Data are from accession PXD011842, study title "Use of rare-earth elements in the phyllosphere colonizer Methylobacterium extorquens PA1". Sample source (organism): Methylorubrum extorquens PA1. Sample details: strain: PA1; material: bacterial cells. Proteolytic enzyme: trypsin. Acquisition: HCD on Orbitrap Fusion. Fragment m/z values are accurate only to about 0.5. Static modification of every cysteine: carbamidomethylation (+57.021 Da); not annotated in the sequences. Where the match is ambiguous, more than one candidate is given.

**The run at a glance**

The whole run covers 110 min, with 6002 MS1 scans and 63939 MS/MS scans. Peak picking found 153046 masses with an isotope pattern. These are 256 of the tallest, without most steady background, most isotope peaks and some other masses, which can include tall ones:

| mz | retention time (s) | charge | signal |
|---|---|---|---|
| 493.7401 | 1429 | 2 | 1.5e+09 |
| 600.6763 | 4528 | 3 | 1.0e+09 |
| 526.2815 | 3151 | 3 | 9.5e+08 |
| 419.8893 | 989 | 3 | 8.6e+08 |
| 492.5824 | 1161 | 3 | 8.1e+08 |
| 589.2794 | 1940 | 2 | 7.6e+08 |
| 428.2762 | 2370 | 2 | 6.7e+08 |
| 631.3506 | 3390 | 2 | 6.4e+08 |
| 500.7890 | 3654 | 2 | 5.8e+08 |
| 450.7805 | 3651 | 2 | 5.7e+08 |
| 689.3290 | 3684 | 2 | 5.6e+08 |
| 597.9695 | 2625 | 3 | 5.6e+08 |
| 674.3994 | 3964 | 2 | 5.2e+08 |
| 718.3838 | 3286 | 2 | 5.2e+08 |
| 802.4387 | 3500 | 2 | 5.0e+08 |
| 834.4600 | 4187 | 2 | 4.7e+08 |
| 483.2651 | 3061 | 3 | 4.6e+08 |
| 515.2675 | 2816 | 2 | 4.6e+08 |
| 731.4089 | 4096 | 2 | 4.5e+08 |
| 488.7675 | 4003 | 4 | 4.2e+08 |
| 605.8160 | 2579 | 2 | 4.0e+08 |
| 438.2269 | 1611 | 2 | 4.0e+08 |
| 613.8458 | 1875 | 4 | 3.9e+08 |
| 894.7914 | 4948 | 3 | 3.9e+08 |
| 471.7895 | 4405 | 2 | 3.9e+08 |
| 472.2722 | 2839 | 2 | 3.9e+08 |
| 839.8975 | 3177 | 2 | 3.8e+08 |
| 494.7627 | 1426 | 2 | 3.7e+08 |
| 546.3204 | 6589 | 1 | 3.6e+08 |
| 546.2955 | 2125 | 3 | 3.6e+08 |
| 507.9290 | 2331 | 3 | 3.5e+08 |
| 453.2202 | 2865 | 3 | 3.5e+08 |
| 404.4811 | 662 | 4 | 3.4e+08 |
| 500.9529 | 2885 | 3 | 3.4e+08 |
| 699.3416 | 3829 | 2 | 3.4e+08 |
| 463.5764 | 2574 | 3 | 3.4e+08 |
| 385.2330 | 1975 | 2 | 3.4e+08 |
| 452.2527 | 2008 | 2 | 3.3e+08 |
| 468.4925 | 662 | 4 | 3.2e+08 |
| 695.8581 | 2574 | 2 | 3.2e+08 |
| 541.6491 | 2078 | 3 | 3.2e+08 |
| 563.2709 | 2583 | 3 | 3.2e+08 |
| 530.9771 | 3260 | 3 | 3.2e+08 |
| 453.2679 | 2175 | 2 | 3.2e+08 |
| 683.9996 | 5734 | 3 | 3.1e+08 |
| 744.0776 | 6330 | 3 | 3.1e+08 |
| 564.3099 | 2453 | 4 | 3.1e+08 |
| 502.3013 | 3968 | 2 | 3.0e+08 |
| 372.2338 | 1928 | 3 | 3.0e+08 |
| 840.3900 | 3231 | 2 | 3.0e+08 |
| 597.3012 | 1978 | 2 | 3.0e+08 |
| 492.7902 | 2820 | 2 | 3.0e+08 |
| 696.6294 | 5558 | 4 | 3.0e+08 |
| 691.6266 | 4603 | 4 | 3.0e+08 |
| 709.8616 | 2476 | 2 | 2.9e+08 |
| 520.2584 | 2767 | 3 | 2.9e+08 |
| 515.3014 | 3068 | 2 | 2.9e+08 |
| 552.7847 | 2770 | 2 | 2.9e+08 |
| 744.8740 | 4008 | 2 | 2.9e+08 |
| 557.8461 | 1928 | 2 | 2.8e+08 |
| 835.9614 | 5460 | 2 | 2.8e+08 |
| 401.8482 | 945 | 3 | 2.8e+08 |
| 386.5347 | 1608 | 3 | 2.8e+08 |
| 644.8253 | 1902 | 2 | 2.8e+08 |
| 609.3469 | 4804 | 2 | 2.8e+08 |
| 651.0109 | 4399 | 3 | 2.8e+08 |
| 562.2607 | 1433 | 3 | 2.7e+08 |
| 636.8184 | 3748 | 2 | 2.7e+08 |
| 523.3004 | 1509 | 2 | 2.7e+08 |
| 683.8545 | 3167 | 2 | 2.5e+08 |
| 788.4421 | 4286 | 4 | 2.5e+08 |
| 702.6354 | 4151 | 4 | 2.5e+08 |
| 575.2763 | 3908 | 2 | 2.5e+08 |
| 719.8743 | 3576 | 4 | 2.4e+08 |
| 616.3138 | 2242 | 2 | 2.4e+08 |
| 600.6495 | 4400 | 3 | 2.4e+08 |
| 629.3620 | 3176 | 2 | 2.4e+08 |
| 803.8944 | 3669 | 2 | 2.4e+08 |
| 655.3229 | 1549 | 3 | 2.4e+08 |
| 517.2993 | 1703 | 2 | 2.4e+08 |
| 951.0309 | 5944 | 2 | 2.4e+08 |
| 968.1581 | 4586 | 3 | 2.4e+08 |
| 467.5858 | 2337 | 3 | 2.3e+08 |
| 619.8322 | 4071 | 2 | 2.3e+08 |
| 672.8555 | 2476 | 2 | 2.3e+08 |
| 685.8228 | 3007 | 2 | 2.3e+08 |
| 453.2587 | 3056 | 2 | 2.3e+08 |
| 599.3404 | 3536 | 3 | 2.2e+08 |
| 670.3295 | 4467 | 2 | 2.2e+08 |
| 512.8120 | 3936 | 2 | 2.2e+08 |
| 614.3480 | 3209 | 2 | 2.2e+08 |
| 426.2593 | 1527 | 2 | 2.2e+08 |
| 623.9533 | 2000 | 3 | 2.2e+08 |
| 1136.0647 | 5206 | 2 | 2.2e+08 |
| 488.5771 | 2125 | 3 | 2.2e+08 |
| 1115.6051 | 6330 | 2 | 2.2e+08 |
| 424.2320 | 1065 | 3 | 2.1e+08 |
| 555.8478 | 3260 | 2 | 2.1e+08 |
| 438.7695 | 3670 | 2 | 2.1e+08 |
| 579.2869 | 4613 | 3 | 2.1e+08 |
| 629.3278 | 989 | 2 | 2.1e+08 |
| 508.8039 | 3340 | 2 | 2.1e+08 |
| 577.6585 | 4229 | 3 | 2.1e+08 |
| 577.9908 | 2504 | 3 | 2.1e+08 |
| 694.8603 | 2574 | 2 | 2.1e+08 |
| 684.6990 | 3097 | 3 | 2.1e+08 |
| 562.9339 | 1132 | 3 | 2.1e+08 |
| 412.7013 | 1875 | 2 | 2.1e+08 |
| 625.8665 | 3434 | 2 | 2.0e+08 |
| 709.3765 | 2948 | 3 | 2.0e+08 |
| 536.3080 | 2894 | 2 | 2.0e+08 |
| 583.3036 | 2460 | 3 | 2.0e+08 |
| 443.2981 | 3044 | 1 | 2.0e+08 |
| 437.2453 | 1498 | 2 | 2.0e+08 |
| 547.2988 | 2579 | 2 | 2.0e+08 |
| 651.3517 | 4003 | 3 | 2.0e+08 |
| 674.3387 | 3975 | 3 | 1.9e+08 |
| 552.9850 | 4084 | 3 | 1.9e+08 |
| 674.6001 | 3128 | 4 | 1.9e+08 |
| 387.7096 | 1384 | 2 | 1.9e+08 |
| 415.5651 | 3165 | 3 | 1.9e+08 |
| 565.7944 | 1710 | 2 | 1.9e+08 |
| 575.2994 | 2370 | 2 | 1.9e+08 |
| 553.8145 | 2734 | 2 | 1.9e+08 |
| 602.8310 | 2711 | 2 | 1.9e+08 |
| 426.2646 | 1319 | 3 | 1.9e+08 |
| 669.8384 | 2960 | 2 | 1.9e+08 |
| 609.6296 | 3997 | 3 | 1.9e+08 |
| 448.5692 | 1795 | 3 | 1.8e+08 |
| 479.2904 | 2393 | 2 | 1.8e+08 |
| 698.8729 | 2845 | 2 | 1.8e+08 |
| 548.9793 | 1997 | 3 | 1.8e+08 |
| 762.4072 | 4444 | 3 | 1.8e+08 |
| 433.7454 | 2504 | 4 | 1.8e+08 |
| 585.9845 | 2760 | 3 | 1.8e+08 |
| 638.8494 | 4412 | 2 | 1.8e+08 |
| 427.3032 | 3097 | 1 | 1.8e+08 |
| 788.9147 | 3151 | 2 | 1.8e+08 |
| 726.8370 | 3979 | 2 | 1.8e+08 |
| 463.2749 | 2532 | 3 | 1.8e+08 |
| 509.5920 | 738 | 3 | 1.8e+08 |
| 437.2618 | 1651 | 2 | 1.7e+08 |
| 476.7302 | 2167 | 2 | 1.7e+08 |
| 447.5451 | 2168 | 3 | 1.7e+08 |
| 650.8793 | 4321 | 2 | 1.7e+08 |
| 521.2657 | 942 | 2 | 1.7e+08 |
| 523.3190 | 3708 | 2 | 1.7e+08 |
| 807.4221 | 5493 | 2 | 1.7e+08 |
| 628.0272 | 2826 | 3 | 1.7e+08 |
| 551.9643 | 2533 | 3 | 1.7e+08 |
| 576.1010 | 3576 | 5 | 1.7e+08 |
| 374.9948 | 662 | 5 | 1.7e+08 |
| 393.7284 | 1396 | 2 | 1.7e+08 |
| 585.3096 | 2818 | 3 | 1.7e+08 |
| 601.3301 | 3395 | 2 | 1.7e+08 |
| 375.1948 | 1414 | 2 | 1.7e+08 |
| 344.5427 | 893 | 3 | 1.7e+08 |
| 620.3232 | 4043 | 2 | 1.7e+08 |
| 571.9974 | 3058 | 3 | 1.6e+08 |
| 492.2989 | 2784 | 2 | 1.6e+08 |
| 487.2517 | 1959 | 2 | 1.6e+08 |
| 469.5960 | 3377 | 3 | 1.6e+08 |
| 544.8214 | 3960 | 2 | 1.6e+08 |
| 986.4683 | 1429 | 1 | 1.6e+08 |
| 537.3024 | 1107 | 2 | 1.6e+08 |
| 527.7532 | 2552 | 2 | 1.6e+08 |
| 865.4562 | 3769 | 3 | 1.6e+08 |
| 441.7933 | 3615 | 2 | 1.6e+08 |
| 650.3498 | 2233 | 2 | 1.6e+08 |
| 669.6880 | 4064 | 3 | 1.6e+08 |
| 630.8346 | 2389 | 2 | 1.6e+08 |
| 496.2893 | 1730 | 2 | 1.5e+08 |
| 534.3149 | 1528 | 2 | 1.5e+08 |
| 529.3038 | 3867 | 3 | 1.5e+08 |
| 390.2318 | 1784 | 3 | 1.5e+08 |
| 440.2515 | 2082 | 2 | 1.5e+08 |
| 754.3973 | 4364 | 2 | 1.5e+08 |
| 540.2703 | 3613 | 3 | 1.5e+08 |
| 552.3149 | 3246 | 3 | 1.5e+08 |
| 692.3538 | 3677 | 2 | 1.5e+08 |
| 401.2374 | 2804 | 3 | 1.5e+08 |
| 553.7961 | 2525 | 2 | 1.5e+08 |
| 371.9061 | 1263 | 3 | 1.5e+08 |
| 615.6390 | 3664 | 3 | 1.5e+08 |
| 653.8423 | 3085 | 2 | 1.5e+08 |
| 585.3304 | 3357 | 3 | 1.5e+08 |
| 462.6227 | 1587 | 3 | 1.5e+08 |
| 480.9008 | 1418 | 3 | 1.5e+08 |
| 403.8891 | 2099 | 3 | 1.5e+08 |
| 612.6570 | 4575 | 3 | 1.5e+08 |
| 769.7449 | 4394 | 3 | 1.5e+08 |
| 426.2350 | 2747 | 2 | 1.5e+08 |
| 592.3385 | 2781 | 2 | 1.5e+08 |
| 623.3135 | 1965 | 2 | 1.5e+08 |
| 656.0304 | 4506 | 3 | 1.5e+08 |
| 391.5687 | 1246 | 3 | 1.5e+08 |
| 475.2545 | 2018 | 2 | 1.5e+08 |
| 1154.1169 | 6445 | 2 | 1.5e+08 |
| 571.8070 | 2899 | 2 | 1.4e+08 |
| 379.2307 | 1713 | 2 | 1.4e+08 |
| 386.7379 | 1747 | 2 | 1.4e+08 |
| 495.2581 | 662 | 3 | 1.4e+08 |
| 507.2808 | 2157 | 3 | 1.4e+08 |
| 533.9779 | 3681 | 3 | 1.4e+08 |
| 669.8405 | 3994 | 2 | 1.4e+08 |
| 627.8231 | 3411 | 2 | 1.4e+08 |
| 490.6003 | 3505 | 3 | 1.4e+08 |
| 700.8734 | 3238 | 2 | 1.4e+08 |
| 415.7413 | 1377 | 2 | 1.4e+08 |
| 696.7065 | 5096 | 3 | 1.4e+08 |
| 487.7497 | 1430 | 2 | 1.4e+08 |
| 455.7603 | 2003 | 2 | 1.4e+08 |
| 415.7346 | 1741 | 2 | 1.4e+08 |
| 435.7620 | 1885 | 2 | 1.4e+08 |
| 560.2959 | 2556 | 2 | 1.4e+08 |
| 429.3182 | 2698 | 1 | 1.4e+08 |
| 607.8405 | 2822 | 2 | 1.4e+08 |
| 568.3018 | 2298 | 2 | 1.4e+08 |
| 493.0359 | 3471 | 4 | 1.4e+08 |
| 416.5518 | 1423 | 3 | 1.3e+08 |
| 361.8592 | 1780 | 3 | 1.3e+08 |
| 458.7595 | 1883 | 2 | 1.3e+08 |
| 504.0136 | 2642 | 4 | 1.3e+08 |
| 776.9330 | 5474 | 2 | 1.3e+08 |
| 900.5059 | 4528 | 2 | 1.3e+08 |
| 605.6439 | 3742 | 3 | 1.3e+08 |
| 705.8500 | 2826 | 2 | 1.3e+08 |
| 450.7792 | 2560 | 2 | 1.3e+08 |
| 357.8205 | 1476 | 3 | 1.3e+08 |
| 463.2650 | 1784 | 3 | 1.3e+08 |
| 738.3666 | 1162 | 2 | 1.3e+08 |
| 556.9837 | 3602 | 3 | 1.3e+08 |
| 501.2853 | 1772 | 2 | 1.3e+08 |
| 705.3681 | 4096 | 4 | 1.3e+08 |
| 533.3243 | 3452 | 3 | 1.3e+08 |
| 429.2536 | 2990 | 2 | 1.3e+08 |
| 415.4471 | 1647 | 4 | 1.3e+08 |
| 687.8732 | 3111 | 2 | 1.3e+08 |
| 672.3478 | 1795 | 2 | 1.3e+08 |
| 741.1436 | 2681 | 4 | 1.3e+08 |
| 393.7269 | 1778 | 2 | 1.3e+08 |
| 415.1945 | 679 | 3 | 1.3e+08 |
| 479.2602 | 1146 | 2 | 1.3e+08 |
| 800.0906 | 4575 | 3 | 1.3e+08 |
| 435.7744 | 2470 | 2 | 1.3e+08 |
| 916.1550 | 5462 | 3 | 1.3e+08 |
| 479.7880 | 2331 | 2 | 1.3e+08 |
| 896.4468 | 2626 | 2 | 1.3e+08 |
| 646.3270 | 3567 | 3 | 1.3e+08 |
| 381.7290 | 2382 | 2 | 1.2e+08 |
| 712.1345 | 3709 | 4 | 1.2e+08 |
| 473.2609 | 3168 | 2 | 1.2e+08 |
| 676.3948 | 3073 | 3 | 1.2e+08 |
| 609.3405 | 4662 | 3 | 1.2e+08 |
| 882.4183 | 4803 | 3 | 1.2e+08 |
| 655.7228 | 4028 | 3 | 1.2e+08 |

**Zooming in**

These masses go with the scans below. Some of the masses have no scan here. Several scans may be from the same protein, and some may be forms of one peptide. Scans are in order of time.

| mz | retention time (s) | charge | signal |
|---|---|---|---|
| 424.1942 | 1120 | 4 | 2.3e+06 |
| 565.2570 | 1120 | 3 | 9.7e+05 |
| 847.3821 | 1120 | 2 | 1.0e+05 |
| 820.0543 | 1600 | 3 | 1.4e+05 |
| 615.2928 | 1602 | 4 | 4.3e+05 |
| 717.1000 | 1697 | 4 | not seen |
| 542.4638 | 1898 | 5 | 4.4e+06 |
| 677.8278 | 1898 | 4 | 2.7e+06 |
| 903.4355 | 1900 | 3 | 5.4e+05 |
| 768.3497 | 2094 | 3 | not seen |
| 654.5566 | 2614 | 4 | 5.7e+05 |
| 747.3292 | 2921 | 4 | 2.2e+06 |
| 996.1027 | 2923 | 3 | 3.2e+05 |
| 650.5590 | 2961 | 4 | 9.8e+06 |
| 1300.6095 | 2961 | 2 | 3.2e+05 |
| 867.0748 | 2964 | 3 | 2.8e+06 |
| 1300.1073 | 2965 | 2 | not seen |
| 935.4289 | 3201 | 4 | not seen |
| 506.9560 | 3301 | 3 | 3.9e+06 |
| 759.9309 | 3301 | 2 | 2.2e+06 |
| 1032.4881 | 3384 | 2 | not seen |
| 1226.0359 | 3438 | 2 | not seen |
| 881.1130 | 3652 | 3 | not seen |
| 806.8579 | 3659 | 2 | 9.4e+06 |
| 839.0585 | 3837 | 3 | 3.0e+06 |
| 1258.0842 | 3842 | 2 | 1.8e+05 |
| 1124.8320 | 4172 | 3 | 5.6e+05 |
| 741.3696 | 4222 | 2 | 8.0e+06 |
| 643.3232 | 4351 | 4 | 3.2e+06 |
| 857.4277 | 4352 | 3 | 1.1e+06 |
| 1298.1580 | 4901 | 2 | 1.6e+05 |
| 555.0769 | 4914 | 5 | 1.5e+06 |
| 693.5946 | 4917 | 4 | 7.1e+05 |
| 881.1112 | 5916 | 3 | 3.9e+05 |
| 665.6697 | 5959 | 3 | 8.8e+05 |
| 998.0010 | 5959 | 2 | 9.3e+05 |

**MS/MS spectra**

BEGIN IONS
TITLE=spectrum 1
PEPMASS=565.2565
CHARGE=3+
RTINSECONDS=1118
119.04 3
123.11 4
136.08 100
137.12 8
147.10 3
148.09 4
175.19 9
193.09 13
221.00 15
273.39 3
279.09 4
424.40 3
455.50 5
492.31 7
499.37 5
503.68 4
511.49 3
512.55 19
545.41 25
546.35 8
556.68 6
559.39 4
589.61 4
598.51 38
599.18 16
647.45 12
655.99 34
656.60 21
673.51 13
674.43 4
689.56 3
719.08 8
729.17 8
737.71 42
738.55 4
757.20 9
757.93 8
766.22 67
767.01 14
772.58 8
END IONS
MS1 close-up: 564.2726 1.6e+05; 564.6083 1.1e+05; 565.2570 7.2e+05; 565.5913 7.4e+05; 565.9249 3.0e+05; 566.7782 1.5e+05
Marked peaks:
ion	m/z
immonium Y	136.08
y1	175.19
y8(2+)	455.50
b4	499.37
b9(2+)	511.49
y9(2+)	512.55
y5	545.41
y5 M+1	546.35
precursor-18(3+)	559.39
y11(2+)	598.51
y12(2+)	655.99
y6	673.51
y6 M+1	674.43
y13(2+)	737.71
y14-18(2+)	757.20
y14(2+)	766.22
y7	772.58
Peptide candidates:
1. YGYDGDNHVKPASDR	high, 99%

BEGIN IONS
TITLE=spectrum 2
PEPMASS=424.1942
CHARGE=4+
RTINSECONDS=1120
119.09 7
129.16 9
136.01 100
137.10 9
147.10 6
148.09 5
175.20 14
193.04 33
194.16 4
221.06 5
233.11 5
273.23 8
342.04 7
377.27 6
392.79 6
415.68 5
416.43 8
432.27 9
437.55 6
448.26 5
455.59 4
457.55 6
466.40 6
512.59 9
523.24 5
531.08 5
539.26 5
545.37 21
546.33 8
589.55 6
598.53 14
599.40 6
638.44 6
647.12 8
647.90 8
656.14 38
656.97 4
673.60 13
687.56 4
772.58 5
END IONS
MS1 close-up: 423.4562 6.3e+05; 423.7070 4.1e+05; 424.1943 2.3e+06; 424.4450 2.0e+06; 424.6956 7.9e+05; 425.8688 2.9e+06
Same neutral mass as scan 1, at another charge and at about the same time. Recurring here: that scan's y1, y5, y6, y7, y8(2+), y9(2+), y11(2+) and y12(2+).
Marked peaks:
ion	m/z
immonium Y	136.01
y1	175.20
a2	193.04
b2	221.06
y2-17 or y5(2+)	273.23
y3	377.27
b11(3+)	416.43
y4	448.26
y8(2+)	455.59
y9(2+)	512.59
y5	545.37
y5 M+1	546.33
y11(2+)	598.53
y12-18(2+)	647.12
y12(2+)	656.14
y6	673.60
y7	772.58
Peptide candidates:
1. YGYDGDNHVKPASDR	high, 99%

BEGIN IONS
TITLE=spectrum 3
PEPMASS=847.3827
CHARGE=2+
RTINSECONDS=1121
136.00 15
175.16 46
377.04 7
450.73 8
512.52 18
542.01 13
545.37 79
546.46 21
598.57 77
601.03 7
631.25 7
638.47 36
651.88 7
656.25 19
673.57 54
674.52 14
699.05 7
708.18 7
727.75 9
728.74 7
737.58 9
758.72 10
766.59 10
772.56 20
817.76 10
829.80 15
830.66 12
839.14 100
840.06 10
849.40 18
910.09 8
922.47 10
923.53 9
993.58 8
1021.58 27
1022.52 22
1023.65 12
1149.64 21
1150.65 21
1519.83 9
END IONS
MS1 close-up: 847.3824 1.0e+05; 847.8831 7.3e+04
The same neutral mass as scan 2, in a different charge state and at about the same time. The peaks in common include that scan's y1, y5, y6, y7, y9(2+), y11(2+) and y12(2+).
Marked peaks:
ion	m/z
y1	175.16
y9(2+)	512.52
y5	545.37
y5 M+1	546.46
y11(2+)	598.57
y12(2+)	656.25
y6	673.57
y6 M+1	674.52
y13(2+)	737.58
y7	772.56
b8	922.47
a9	993.58
b9	1021.58
y9	1023.65
b10	1149.64
b14	1519.83
Peptide candidates:
1. YGYDGDNHVKPASDR	high, 99%

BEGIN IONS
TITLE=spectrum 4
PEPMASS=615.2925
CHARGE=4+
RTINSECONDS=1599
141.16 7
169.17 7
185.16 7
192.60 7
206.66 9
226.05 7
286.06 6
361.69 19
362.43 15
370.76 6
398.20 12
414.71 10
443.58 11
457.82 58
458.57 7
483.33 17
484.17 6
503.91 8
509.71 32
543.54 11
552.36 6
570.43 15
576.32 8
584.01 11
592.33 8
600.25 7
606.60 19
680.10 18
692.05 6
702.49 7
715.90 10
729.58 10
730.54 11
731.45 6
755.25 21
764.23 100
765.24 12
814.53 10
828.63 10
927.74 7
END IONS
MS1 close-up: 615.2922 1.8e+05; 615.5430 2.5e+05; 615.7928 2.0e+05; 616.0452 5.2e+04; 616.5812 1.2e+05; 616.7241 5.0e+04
Marked peaks:
ion	m/z
b4(2+)	206.66
b6(2+)	286.06
b9-18(2+)	457.82
b5	483.33
b5 M+1	484.17
y14(3+)	509.71
y15(3+)	543.54
b6-18	552.36
b6	570.43
y5	592.33
b12-18(2+) or y11-18(2+)	606.60
y12(2+)	680.10
b14-18(2+)	692.05
a7	702.49
y6	729.58
b7	730.54
b7 M+1	731.45
y14-18(2+)	755.25
y14(2+)	764.23
y15(2+) or b8-17	814.53
y7	828.63
y8	927.74
Peptide candidates:
1. RGTPASCTTPAENGMVVHTQTDK	high, 99%

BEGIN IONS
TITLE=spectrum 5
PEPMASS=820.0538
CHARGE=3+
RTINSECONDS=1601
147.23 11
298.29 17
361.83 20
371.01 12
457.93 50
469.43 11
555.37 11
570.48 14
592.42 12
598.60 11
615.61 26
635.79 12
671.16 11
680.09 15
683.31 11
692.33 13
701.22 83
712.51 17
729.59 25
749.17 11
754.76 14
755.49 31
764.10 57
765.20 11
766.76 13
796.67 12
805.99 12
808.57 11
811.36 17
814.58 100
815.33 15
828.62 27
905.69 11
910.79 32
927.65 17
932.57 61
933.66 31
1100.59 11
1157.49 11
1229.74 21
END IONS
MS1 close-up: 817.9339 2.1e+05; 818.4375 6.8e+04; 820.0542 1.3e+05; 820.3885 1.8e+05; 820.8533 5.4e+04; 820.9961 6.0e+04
The same neutral mass as scan 4, in a different charge state and at about the same time. Recurring here: scan 4's b6, y5, y6, y7, y8, y12(2+) and y14(2+).
Marked peaks:
ion	m/z
y1	147.23
b3-17	298.29
b6	570.48
y5	592.42
y11(2+) or b12(2+)	615.61
y12-18(2+)	671.16
y12(2+)	680.09
y19(3+)	683.31
b14(2+)	701.22
b7-18 or y6-17	712.51
y6	729.59
y21(3+)	749.17
y14(2+)	764.10
b15(2+)	766.76
y7	828.62
y8	927.65
b9	932.57
b9 M+1	933.66
b11	1100.59
y11 or b12	1229.74
Peptide candidates:
1. RGTPASCTTPAENGMVVHTQTDK	high, 99%

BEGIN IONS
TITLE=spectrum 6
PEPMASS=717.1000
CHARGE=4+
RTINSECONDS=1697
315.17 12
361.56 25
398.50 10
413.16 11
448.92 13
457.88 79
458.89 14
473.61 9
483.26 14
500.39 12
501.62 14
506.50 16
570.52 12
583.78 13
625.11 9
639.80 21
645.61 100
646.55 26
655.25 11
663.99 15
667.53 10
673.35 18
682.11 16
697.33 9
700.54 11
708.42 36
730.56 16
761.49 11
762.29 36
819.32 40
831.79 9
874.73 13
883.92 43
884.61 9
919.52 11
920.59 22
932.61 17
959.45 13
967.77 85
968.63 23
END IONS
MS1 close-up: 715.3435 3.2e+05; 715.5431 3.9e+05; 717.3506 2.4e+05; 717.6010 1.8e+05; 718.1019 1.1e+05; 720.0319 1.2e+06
Relative to scan 4, the neutral mass is about 407.23 Da heavier. Recurring here: that scan's b5, b6 and b7. Shifted by that mass, divided by the ion's charge: scan 4's y12(2+) to 883.92 (y15(2+) here), y14(2+) to 967.77 (y17(2+) here), y14(3+) to 645.61 (y17(3+) here).
Marked peaks:
ion	m/z
b3	315.17
b5	483.26
b6	570.52
y17(3+)	645.61
b13-18(2+)	663.99
y11(2+)	667.53
b7	730.56
y13(2+)	761.49
y14(2+)	819.32
y15(2+)	883.92
b9	932.61
y17(2+)	967.77
Peptide candidates:
1. RGTPASCTTPAEN[Deamidated]GMVVHTQTDKLHR	fairly high, 85%
2. RGTPASCTTPAENGMVVHTQ[Deamidated]TDKLHR	very low, 5%
These differ only in where the modification sits.

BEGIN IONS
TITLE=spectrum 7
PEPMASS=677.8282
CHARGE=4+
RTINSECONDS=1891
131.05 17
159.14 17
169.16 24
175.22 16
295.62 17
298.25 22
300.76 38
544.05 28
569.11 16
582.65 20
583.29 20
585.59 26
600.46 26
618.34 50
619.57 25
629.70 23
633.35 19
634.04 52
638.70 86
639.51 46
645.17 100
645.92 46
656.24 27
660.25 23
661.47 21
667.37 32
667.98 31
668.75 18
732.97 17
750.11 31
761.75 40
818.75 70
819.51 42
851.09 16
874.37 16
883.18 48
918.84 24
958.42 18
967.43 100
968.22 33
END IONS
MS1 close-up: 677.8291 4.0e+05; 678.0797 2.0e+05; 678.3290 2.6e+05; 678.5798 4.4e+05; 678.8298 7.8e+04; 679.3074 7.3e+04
Against scan 6, the neutral mass is about 157.09 Da lighter. Shared peaks include scan 6's y11(2+), y13(2+), y17(2+) and y17(3+).
Marked peaks:
ion	m/z
a2	131.05
b2	159.14
y1	175.22
y17(3+)	645.17
y11(2+)	667.37
y12(2+)	732.97
y13(2+)	761.75
y14(2+) or y22(3+)	818.75
y23(3+)	851.09
y15(2+)	883.18
y16(2+)	918.84
y17(2+)	967.43
Peptide candidates:
1. GTPASCTTPAENGMVVHTQTDKLHR	fairly high, 90%

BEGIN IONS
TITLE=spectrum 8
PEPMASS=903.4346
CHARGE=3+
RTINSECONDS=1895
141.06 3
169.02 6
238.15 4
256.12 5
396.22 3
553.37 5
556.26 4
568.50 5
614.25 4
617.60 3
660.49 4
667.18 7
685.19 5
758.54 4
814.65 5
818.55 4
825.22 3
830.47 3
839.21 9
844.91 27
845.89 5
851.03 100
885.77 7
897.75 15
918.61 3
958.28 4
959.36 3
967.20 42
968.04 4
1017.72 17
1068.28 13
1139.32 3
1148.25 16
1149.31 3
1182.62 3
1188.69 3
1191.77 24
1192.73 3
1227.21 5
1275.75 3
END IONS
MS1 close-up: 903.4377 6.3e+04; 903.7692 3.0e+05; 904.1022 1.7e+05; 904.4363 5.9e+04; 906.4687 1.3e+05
The same neutral mass as scan 7, at another charge and at about the same time. Shared peaks include that scan's y16(2+), y17(2+) and y23(3+).
Marked peaks:
ion	m/z
b2-18	141.06
b3-18	238.15
b3	256.12
b5-18	396.22
y4	553.37
b6-18	556.26
y9(2+)	568.50
y23-18(3+)	844.91
y23(3+)	851.03
y16(2+)	918.61
y17(2+)	967.20
y18(2+)	1017.72
y19(2+)	1068.28
y20(2+)	1148.25
y21-18(2+)	1182.62
y21(2+)	1191.77
y22(2+)	1227.21
y23(2+)	1275.75
Peptide candidates:
1. GTPASCTTPAENGMVVHTQTDKLHR	high, 99%

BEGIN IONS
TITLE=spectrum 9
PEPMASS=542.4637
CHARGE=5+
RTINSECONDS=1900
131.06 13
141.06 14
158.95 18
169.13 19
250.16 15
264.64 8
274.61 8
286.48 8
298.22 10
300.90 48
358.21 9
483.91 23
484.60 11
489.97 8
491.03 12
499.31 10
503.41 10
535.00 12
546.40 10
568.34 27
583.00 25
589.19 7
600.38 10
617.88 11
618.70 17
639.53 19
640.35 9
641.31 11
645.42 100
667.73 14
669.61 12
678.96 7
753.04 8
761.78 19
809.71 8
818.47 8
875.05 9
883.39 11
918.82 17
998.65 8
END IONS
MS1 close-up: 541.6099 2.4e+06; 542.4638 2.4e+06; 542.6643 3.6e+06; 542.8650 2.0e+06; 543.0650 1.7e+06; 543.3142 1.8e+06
Same neutral mass as scan 7, in a different charge state and at about the same time. Shared peaks include that scan's b2, y13(2+), y15(2+), y16(2+) and y17(3+).
Marked peaks:
ion	m/z
a2	131.06
b2-18	141.06
b2	158.95
y9(2+)	568.34
y15(3+)	589.19
y10(2+)	617.88
y17(3+)	645.42
y18(3+)	678.96
y13(2+)	761.78
y15(2+)	883.39
y16(2+)	918.82
y8	998.65
Peptide candidates:
1. GTPASCTTPAENGMVVHTQTDKLHR	fairly high, 90%

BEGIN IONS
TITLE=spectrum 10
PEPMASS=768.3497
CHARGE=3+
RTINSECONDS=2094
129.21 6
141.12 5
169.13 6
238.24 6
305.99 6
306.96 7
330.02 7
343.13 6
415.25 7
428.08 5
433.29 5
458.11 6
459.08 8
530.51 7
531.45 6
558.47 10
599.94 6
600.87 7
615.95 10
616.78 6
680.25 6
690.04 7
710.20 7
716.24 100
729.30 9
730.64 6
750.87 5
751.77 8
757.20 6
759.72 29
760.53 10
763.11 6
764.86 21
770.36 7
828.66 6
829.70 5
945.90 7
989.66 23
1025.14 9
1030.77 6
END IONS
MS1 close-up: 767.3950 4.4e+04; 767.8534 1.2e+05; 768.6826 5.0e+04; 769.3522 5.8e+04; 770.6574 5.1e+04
Marked peaks:
ion	m/z
b2-18	141.12
b3-18	238.24
y10(2+)	558.47
y11(2+)	615.95
y13(2+)	716.24
y6	729.30
y14(2+)	764.86
Peptide candidates:
1. GTPASCTTPAEN[Deamidated]GMVVHTQTDK	fairly high, 85%

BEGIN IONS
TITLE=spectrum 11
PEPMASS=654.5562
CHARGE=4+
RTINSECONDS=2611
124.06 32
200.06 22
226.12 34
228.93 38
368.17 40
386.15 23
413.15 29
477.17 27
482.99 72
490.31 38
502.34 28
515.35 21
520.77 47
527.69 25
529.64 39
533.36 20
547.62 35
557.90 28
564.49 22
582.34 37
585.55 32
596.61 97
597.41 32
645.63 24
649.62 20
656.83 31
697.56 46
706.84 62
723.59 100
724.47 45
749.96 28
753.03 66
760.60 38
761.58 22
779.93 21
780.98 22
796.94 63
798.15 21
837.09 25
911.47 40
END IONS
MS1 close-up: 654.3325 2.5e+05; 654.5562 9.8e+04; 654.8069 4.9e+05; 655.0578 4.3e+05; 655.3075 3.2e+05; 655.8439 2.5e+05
Marked peaks:
ion	m/z
b3	368.17
y4-18	386.15
y9(2+)	490.31
y13(2+)	697.56
y15(2+)	796.94
Peptide candidates:
1. GM[Oxidation]YIQGEDIAQSDPDTHHVTSGLK	fairly high, 90%

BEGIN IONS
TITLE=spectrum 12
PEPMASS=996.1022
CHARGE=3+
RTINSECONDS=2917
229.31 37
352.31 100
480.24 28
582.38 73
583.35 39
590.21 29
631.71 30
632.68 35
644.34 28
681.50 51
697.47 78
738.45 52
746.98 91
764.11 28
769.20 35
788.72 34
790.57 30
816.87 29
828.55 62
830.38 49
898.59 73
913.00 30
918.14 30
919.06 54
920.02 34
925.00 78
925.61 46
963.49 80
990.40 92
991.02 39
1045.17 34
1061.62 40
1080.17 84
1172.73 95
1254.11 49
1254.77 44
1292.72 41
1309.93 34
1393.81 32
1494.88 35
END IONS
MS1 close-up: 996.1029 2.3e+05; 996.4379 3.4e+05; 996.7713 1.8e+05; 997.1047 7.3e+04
Marked peaks:
ion	m/z
b3	352.31
b4	480.24
y5	582.38
y6	681.50
y7	738.45
b13(2+)	746.98
b7	828.55
y8	898.59
y24(3+)	925.00
b8	925.61
b17(2+)	963.49
precursor-18(3+)	990.40
b18(2+)	1045.17
y9	1061.62
y19(2+)	1080.17
y21(2+)	1172.73
y22(2+)	1254.11
y11	1292.72
b12 or y12	1393.81
y13	1494.88
Peptide candidates:
1. TIHQYGQPDHSEVTTCAYCGVGCAFK	high, 99%

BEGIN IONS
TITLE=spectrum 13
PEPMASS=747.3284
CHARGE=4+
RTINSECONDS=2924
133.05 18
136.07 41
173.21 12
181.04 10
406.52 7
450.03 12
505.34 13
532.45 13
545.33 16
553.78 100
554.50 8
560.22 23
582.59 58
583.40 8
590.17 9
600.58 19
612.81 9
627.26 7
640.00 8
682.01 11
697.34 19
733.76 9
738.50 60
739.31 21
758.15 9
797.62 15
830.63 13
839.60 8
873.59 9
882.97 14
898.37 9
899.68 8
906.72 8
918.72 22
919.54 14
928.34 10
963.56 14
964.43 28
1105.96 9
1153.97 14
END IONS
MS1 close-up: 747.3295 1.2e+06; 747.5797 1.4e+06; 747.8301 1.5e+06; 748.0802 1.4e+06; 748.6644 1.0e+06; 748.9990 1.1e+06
The same neutral mass as scan 12, at another charge and at about the same time. The peaks in common include that scan's b17(2+), y5, y7 and y8.
Marked peaks:
ion	m/z
immonium Y	136.07
y8(2+)	450.03
y5	582.59
y5 M+1	583.40
y7	738.50
y7 M+1	739.31
y14(2+) or b14(2+)	797.62
y8	898.37
b16(2+)	928.34
b17(2+)	963.56
b20(2+)	1153.97
Peptide candidates:
1. TIHQYGQPDHSEVTTCAYCGVGCAFK	fairly high, 90%

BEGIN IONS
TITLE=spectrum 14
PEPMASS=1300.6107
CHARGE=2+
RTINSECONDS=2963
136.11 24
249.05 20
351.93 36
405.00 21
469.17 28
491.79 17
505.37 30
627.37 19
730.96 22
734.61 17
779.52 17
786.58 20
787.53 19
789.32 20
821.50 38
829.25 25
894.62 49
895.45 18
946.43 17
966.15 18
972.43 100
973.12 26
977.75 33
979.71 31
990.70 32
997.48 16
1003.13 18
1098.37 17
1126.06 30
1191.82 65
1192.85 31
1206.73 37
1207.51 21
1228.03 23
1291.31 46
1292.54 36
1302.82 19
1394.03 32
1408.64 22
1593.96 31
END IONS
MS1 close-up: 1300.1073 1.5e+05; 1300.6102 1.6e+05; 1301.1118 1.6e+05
Marked peaks:
ion	m/z
immonium Y	136.11
y5	505.37
b7	779.52
b8	894.62
b8 M+1	895.45
y9	979.71
b9-17	990.70
y11	1191.82
y11 M+1	1192.85
b11	1206.73
precursor-18(2+)	1291.31
y13	1394.03
b13	1408.64
Peptide candidates:
1. GMYIQGEDIAQSDPDTHHVTSGLK with an M+1 precursor	fairly high, 90%

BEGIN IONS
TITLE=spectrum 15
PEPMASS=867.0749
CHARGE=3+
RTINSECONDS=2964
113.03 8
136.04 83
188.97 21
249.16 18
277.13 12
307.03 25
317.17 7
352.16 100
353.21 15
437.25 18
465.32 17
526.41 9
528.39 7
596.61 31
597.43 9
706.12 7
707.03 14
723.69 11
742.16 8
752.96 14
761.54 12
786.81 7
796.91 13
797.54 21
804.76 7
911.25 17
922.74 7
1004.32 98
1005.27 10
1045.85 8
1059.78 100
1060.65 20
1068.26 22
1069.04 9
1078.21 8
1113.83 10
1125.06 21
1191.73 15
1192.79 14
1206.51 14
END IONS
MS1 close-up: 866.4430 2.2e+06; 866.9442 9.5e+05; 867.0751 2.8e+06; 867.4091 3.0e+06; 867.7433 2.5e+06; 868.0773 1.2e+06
Marked peaks:
ion	m/z
immonium Y	136.04
b2	188.97
y3	317.17
b3	352.16
b3 M+1	353.21
a4	437.25
b4	465.32
y11(2+)	596.61
y14(2+)	761.54
y15(2+)	796.91
y22(3+)	804.76
y17(2+)	911.25
y19(2+)	1004.32
y20(2+)	1068.26
y11	1191.73
y11 M+1	1192.79
b11	1206.51
Peptide candidates:
1. GMYIQGEDIAQSDPDTHHVTSGLK	fairly high, 90%

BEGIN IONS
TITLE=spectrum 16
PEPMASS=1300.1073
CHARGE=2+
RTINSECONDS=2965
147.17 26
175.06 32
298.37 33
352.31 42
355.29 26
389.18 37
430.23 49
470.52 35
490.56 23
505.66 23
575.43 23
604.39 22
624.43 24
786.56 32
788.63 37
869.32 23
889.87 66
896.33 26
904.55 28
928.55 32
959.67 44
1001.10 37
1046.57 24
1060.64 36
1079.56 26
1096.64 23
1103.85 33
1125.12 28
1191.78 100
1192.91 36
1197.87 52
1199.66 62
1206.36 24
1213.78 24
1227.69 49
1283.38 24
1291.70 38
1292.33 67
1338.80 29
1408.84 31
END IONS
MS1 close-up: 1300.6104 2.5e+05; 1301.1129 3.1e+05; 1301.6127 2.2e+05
Marked peaks:
ion	m/z
y1	147.17
b3	352.31
y5	505.66
b5-18	575.43
y6	604.39
b10-18	1060.64
y11	1191.78
y11 M+1	1192.91
y22(2+)	1206.36
b13	1408.84
Peptide candidates:
1. GMYIQGEDIAQSDPDTHHVTSGLK	fairly high, 90%

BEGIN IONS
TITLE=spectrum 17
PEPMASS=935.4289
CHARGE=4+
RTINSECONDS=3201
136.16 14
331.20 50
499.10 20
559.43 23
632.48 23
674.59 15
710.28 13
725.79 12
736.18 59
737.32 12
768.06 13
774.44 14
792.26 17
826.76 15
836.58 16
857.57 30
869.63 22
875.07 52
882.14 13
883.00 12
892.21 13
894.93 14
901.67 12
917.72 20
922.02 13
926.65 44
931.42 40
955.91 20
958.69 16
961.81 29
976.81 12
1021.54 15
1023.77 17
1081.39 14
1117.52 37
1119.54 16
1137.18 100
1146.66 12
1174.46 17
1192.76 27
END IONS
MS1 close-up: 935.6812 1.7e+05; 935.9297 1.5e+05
Marked peaks:
ion	m/z
immonium Y	136.16
y3	331.20
b4	499.10
y9(2+)	559.43
y6	710.28
y7	857.57
b23(3+)	875.07
b25(3+)	961.81
b17(2+)	976.81
b9	1021.54
y26(3+) or y17-18(2+)	1023.77
y9	1117.52
y29(3+)	1119.54
b29(3+)	1137.18
b20(2+)	1146.66
Peptide candidates:
1. YGYDGDNHVKPASDRYLPKDESNPYFTYDPSK	fairly high, 90%

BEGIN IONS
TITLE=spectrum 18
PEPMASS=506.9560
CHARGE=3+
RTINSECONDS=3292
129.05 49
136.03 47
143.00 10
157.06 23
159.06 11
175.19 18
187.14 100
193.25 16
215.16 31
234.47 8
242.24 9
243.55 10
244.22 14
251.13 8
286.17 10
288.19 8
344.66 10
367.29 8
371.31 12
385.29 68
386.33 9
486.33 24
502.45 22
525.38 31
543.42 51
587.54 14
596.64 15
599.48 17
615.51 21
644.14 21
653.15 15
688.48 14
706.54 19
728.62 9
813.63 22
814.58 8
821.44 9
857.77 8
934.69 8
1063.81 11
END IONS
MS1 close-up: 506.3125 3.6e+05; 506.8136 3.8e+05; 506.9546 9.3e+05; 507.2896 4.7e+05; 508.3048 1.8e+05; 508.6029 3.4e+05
Marked peaks:
ion	m/z
immonium Y	136.03
y1	175.19
a2	187.14
y3(2+)	193.25
b2	215.16
y2	288.19
y3-18	367.29
y3	385.29
y3 M+1	386.33
y4	486.33
y5-18	525.38
y5	543.42
y10-18(2+)	587.54
y10(2+)	596.64
y11-18(2+)	644.14
y11(2+)	653.15
y6	706.54
b7	813.63
b7 M+1	814.58
y7	821.44
y8	934.69
y9	1063.81
Peptide candidates:
1. TLIKEIDYGTPIR	high, 99%

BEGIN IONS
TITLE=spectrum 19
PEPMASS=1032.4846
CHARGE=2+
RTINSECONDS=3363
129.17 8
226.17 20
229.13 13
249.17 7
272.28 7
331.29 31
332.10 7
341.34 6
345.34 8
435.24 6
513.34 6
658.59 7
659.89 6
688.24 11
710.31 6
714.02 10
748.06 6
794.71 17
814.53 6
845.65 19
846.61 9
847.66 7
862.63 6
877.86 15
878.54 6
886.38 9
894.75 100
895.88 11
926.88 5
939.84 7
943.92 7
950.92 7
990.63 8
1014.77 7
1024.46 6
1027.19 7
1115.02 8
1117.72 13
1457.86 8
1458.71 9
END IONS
Relative to scan 17, the neutral mass is about 1674.73 Da lighter. Shared peaks include scan 17's y3, y6 and y9.
Marked peaks:
ion	m/z
y1-18	129.17
a2	249.17
y3	331.29
y11(2+)	659.89
y6	710.31
y14(2+)	845.65
y15(2+)	894.75
y9	1117.72
Peptide candidates:
1. YLPKDESNPYFTYDPSK	fairly high, 90%

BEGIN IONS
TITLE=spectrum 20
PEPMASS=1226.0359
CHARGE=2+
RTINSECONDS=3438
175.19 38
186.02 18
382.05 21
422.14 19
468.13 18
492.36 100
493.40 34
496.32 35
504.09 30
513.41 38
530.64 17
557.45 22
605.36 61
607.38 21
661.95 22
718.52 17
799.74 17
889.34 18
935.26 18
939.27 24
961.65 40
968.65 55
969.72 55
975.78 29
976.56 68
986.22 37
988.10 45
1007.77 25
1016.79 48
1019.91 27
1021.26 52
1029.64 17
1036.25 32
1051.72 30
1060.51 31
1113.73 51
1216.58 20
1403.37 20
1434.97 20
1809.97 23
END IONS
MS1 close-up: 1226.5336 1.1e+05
Marked peaks:
ion	m/z
y1	175.19
b2	186.02
y4	492.36
y4 M+1	493.40
b5-17	496.32
b5	513.41
y5	605.36
y8	968.65
b10	1060.51
precursor-18(2+)	1216.58
y16	1809.97
Peptide candidates:
1. GQNNVQGSCDMGSFPHELPGYR with an M+1 precursor	fairly high, 90%

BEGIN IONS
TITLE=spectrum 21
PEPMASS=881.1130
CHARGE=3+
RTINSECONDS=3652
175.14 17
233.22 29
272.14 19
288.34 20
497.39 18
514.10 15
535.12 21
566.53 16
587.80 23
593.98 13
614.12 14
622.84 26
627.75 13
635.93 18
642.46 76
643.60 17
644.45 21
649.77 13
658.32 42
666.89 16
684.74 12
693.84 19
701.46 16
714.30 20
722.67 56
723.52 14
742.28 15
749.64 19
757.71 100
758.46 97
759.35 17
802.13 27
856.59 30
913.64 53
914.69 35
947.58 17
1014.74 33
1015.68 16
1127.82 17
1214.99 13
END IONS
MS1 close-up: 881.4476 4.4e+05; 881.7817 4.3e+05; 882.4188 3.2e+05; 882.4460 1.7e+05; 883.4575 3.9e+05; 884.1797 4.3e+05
Marked peaks:
ion	m/z
y1	175.14
a2	233.22
y2	288.34
b11(2+)	622.84
y5	642.46
y5 M+1	643.60
b12(2+)	658.32
b13(2+)	722.67
y6 or b14(2+)	757.71
y7	856.59
y8	913.64
y8 M+1	914.69
b8	947.58
y9	1014.74
y9 M+1	1015.68
y10	1127.82
Peptide candidates:
1. FIAEERNSPEAAQAITGVDPQEIR	high, 99%

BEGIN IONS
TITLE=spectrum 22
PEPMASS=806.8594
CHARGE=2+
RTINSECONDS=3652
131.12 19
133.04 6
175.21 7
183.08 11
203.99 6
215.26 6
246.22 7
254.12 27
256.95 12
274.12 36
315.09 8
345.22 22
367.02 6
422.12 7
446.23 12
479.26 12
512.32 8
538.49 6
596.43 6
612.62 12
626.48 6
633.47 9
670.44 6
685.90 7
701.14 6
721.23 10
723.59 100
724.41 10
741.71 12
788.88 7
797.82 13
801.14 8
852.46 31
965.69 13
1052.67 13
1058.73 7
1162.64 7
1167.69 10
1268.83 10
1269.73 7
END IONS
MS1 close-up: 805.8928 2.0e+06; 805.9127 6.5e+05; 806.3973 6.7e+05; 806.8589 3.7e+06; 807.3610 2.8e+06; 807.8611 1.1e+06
Marked peaks:
ion	m/z
y1	175.21
a2	246.22
b2	274.12
b3	345.22
y3	422.12
b4	446.23
y4	479.26
y5	626.48
y12(2+)	670.44
y6	723.59
y6 M+1	724.41
y13-18(2+)	741.71
precursor-18(2+)	797.82
y7	852.46
y8	965.69
y9	1052.67
y10	1167.69
y11	1268.83
y11 M+1	1269.73
Peptide candidates:
1. LCATDSLEPFGSCR	high, 99%

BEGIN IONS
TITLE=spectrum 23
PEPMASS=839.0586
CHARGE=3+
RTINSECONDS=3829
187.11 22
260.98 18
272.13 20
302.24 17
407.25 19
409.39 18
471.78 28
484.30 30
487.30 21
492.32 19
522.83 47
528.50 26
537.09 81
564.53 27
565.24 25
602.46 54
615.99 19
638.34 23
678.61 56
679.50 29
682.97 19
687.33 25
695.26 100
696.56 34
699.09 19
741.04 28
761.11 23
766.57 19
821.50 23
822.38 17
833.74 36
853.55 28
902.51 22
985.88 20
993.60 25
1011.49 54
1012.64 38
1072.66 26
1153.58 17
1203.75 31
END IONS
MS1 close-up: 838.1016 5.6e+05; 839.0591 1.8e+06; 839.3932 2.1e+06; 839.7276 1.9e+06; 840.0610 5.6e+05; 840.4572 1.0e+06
Marked peaks:
ion	m/z
y3	409.39
b4	484.30
y4 or b10(2+)	537.09
b11(2+)	602.46
y5	638.34
b13-18(2+)	687.33
y6	695.26
b13(2+)	696.56
y7	766.57
y8	853.55
b8	902.51
y10-18	993.60
y10	1011.49
y10 M+1	1012.64
b10	1072.66
b11	1203.75
Peptide candidates:
1. VCHSPTGYGLMSTLGTSAGTQDFK	high, 99%

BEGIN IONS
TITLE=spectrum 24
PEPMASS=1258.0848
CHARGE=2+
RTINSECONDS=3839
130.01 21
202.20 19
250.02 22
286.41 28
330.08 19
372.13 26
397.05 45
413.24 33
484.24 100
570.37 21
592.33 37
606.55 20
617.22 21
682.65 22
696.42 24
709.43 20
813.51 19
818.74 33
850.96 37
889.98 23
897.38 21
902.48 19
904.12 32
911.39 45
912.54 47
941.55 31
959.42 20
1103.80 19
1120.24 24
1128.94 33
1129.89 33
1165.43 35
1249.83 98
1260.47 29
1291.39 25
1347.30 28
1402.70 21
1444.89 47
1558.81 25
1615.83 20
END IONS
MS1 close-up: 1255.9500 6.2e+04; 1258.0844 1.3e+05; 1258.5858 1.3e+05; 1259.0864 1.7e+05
The same neutral mass as scan 23, at another charge and at about the same time. Recurring here: scan 23's b4, b8 and b13(2+).
Marked peaks:
ion	m/z
y1-17	130.01
b3	397.05
b4	484.24
b13(2+)	696.42
b8	902.48
b18(2+)	911.39
b9-18	941.55
b9	959.42
y22(2+)	1128.94
Peptide candidates:
1. VCHSPTGYGLMSTLGTSAGTQDFK	fairly high, 90%

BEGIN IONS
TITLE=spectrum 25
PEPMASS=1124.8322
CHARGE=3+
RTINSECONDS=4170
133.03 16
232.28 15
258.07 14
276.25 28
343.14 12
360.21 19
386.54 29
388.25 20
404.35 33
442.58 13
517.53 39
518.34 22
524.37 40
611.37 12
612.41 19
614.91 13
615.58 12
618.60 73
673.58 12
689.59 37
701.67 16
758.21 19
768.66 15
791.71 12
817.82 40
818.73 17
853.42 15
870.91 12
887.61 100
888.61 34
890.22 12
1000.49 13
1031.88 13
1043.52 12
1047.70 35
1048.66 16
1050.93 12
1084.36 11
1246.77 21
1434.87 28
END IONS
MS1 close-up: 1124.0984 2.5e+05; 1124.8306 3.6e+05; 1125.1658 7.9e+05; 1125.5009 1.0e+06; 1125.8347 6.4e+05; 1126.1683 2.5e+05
Marked peaks:
ion	m/z
y2	276.25
y3	404.35
y4	517.53
y9(2+)	524.37
b7	611.37
y5	618.60
y12(2+)	673.58
y6	689.59
y15(2+)	817.82
y8	887.61
y8 M+1	888.61
b17-18(2+)	890.22
y9	1047.70
y9 M+1	1048.66
y11	1246.77
Peptide candidates:
1. VAAGPTNFMQSECVSCGACVQACPTATLQEK	fairly high, 90%

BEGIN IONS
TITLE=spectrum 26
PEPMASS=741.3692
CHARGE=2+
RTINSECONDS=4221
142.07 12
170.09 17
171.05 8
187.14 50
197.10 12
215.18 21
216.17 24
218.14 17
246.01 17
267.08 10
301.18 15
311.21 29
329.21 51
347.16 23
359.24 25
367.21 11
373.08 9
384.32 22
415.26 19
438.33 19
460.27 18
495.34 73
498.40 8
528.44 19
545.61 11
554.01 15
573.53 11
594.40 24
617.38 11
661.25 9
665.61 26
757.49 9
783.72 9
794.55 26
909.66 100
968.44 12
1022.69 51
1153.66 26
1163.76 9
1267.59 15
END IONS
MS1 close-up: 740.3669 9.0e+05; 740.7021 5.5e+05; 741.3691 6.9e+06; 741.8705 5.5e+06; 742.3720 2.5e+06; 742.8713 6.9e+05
Marked peaks:
ion	m/z
a2	187.14
b2-18	197.10
b2	215.18
a3	301.18
b3-18	311.21
b3	329.21
y4	438.33
b4	460.27
y5	495.34
b5	573.53
y6	594.40
y8	794.55
y9	909.66
y10	1022.69
y11	1153.66
y12	1267.59
Peptide candidates:
1. ITNMLDEAVGGSFK	high, 99%

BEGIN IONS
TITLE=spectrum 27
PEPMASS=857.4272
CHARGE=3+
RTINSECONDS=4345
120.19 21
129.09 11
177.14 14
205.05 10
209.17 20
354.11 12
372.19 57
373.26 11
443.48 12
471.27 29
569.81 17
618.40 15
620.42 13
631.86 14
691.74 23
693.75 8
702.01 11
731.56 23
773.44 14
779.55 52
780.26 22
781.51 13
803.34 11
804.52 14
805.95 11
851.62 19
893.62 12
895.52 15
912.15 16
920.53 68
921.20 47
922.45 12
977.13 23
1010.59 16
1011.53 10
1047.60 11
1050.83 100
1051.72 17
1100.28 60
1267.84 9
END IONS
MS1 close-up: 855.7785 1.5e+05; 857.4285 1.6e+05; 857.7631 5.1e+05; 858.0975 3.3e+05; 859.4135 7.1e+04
Marked peaks:
ion	m/z
immonium F	120.19
b3-18	354.11
b3	372.19
b3 M+1	373.26
b8(2+)	443.48
b4	471.27
y10(2+)	569.81
b5	618.40
b6	731.56
y21(3+)	779.55
y22(3+)	803.34
precursor-18(3+)	851.62
y8	895.52
y17(2+)	920.53
y18(2+)	977.13
y9	1010.59
y9 M+1	1011.53
y19(2+)	1050.83
y20(2+)	1100.28
y11	1267.84
Peptide candidates:
1. YAHVFLPGASFLEKDGTFTNAER	fairly high, 90%

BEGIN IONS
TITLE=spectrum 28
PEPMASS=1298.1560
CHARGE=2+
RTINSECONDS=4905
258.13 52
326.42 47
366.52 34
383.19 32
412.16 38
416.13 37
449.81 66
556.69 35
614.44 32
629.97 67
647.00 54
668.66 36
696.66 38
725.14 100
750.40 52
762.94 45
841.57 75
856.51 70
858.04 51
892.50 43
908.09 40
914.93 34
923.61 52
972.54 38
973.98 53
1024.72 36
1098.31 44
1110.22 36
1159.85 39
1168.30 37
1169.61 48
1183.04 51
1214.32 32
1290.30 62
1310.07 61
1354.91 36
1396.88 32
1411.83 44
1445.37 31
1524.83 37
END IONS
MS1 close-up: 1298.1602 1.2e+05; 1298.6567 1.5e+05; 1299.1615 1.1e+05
Marked peaks:
ion	m/z
y15(2+)	762.94
y8	856.51
b9	972.54
y11	1169.61
y14	1411.83
y15	1524.83
Peptide candidates:
1. SVEESDVILVIGANPTDGHPVFGSR	fairly high, 90%

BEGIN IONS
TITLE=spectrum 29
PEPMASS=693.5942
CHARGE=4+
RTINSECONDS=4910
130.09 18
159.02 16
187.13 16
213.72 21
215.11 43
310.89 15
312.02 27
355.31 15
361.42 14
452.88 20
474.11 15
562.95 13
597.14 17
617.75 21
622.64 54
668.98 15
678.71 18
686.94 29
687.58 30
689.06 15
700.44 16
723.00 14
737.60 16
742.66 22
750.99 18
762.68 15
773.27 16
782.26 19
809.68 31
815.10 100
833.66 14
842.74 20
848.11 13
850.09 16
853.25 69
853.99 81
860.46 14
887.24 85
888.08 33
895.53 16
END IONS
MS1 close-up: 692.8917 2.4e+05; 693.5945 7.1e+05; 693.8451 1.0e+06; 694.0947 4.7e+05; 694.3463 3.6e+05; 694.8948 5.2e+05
Marked peaks:
ion	m/z
immonium W	159.02
a2	187.13
b2	215.11
y11(2+)	622.64
y12(2+)	686.94
b11(2+)	700.44
y6	737.60
y20(3+)	815.10
b14-18(2+)	848.11
y21(3+)	853.25
Peptide candidates:
1. ITDPWREVSWEEAINHAASEFKR	fairly high, 90%

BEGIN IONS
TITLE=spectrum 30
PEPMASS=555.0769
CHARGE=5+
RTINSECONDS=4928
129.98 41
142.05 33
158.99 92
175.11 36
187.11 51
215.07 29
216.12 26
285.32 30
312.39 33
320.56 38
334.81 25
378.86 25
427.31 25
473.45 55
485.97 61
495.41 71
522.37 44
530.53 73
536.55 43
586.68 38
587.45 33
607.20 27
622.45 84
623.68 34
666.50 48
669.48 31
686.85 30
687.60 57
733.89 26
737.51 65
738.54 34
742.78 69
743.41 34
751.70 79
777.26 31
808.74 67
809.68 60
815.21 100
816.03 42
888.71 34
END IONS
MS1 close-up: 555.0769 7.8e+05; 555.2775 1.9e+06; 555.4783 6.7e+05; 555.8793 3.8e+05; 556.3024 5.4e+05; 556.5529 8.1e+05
The same neutral mass as scan 29, at another charge and at about the same time. Shared peaks include scan 29's b2, y6, y11(2+) and y12(2+).
Marked peaks:
ion	m/z
immonium W	158.99
y1	175.11
a2	187.11
b2	215.07
y2-18	285.32
b4	427.31
y11(2+)	622.45
y5	666.50
y12(2+)	686.85
y6	737.51
y6 M+1	738.54
y13(2+)	751.70
y7	808.74
Peptide candidates:
1. ITDPWREVSWEEAINHAASEFKR	high, 99%

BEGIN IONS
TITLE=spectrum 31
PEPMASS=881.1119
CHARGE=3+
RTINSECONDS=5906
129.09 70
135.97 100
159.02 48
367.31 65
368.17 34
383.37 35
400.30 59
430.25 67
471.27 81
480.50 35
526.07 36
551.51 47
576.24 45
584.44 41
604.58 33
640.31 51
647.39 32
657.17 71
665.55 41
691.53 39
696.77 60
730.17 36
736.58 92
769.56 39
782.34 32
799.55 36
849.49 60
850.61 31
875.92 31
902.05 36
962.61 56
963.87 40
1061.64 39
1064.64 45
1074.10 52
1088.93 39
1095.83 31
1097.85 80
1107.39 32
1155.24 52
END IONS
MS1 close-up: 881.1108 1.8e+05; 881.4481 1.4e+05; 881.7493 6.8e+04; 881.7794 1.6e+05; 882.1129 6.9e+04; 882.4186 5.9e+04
Marked peaks:
ion	m/z
immonium Y	135.97
immonium W	159.02
y3	367.31
b4	430.25
y4	480.50
y5	551.51
b12(2+) or y6-18	647.39
y6	665.55
y7	736.58
y8	849.49
y8 M+1	850.61
y9	962.61
y10	1061.64
Peptide candidates:
1. KVMAPMGGYGDWEGTVLLANALGYK	high, 99%

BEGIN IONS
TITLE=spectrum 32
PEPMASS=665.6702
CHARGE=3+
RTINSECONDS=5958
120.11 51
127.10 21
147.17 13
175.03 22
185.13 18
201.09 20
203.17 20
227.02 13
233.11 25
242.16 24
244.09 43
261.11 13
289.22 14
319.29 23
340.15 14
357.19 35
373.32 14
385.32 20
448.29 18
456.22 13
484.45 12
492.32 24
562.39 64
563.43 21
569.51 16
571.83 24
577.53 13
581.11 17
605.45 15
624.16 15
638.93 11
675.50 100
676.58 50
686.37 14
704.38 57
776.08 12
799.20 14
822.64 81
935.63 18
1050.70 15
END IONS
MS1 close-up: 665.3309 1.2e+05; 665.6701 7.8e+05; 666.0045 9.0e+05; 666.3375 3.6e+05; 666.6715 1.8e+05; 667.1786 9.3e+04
Marked peaks:
ion	m/z
immonium F	120.11
y1	147.17
b2-18	185.13
b2	203.17
y3	319.29
y4	448.29
b4	492.32
y5	562.39
y5 M+1	563.43
y10-18(2+)	581.11
b5	605.45
y6	675.50
y6 M+1	676.58
b6-18	686.37
b6	704.38
y7	822.64
y8	935.63
y9	1050.70
Peptide candidates:
1. AMECIVIQDLFLNETAK	high, 99%

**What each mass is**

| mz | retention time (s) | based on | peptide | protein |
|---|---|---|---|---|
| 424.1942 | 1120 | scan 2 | YGYDGDNHVKPASDR | Formate dehydrogenase subunit alpha (A0A1S1P3A3) |
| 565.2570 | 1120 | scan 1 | YGYDGDNHVKPASDR | Formate dehydrogenase subunit alpha (A0A1S1P3A3) |
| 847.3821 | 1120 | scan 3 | YGYDGDNHVKPASDR | Formate dehydrogenase subunit alpha (A0A1S1P3A3) |
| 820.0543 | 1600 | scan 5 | RGTPASCTTPAENGMVVHTQTDK | Formate dehydrogenase subunit alpha (A0A1S1P3A3) |
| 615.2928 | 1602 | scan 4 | RGTPASCTTPAENGMVVHTQTDK | Formate dehydrogenase subunit alpha (A0A1S1P3A3) |
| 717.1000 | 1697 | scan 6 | RGTPASCTTPAEN[Deamidated]GMVVHTQTDKLHR (site uncertain) | Formate dehydrogenase subunit alpha (A0A1S1P3A3) |
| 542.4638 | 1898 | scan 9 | GTPASCTTPAENGMVVHTQTDKLHR | Formate dehydrogenase subunit alpha (A0A1S1P3A3) |
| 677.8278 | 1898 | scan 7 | GTPASCTTPAENGMVVHTQTDKLHR | Formate dehydrogenase subunit alpha (A0A1S1P3A3) |
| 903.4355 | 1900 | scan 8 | GTPASCTTPAENGMVVHTQTDKLHR | Formate dehydrogenase subunit alpha (A0A1S1P3A3) |
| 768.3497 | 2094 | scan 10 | GTPASCTTPAEN[Deamidated]GMVVHTQTDK | Formate dehydrogenase subunit alpha (A0A1S1P3A3) |
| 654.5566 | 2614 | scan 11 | GM[Oxidation]YIQGEDIAQSDPDTHHVTSGLK | Formate dehydrogenase subunit alpha (A0A1S1P3A3) |
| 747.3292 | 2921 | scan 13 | TIHQYGQPDHSEVTTCAYCGVGCAFK | Formate dehydrogenase subunit alpha (A0A1S1P3A3) |
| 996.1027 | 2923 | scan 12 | TIHQYGQPDHSEVTTCAYCGVGCAFK | Formate dehydrogenase subunit alpha (A0A1S1P3A3) |
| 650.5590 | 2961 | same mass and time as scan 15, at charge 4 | GMYIQGEDIAQSDPDTHHVTSGLK | Formate dehydrogenase subunit alpha (A0A1S1P3A3) |
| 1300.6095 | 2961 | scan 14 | GMYIQGEDIAQSDPDTHHVTSGLK with an M+1 precursor | Formate dehydrogenase subunit alpha (A0A1S1P3A3) |
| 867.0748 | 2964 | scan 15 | GMYIQGEDIAQSDPDTHHVTSGLK | Formate dehydrogenase subunit alpha (A0A1S1P3A3) |
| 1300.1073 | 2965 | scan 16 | GMYIQGEDIAQSDPDTHHVTSGLK | Formate dehydrogenase subunit alpha (A0A1S1P3A3) |
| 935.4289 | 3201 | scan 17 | YGYDGDNHVKPASDRYLPKDESNPYFTYDPSK | Formate dehydrogenase subunit alpha (A0A1S1P3A3) |
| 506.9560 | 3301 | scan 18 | TLIKEIDYGTPIR | Formate dehydrogenase subunit alpha (A0A1S1P3A3) |
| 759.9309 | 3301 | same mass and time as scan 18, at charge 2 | TLIKEIDYGTPIR | Formate dehydrogenase subunit alpha (A0A1S1P3A3) |
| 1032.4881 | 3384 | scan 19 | YLPKDESNPYFTYDPSK | Formate dehydrogenase subunit alpha (A0A1S1P3A3) |
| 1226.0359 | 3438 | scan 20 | GQNNVQGSCDMGSFPHELPGYR with an M+1 precursor | Formate dehydrogenase subunit alpha (A0A1S1P3A3) |
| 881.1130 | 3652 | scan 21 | FIAEERNSPEAAQAITGVDPQEIR | Formate dehydrogenase subunit alpha (A0A1S1P3A3) |
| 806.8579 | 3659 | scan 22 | LCATDSLEPFGSCR | Formate dehydrogenase subunit alpha (A0A1S1P3A3) |
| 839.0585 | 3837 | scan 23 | VCHSPTGYGLMSTLGTSAGTQDFK | Formate dehydrogenase subunit alpha (A0A1S1P3A3) |
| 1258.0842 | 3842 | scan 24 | VCHSPTGYGLMSTLGTSAGTQDFK | Formate dehydrogenase subunit alpha (A0A1S1P3A3) |
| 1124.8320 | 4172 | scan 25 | VAAGPTNFMQSECVSCGACVQACPTATLQEK | Formate dehydrogenase subunit alpha (A0A1S1P3A3) |
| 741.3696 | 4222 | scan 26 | ITNMLDEAVGGSFK | Formate dehydrogenase subunit alpha (A0A1S1P3A3) |
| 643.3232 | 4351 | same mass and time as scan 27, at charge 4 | YAHVFLPGASFLEKDGTFTNAER | Formate dehydrogenase subunit alpha (A0A1S1P3A3) |
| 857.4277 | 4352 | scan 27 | YAHVFLPGASFLEKDGTFTNAER | Formate dehydrogenase subunit alpha (A0A1S1P3A3) |
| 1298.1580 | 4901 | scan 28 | SVEESDVILVIGANPTDGHPVFGSR | Formate dehydrogenase subunit alpha (A0A1S1P3A3) |
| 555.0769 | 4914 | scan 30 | ITDPWREVSWEEAINHAASEFKR | Formate dehydrogenase subunit alpha (A0A1S1P3A3) |
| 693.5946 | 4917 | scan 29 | ITDPWREVSWEEAINHAASEFKR | Formate dehydrogenase subunit alpha (A0A1S1P3A3) |
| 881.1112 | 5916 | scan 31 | KVMAPMGGYGDWEGTVLLANALGYK | Formate dehydrogenase subunit alpha (A0A1S1P3A3) |
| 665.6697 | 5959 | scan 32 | AMECIVIQDLFLNETAK | Formate dehydrogenase subunit alpha (A0A1S1P3A3) |
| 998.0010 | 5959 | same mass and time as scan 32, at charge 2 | AMECIVIQDLFLNETAK | Formate dehydrogenase subunit alpha (A0A1S1P3A3) |

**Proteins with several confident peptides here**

- Scans 1, 2, 3, 4, 5, 6, 7, 8, 9, 10, 11, 12, 13, 14, 15, 16, 17, 18, 19, 20, 21, 22, 23, 24, 25, 26, 27, 28, 29, 30, 31 and 32: 21 peptides of Formate dehydrogenase subunit alpha (BK022_05315, A0A1S1P3A3, Methylorubrum extorquens). These scans cover residues 2-14, 51-64, 74-99, 141-172, 203-259, 309-331, 376-424, 501-524, 579-600, 627-704 and 711-735 of its 950 residues.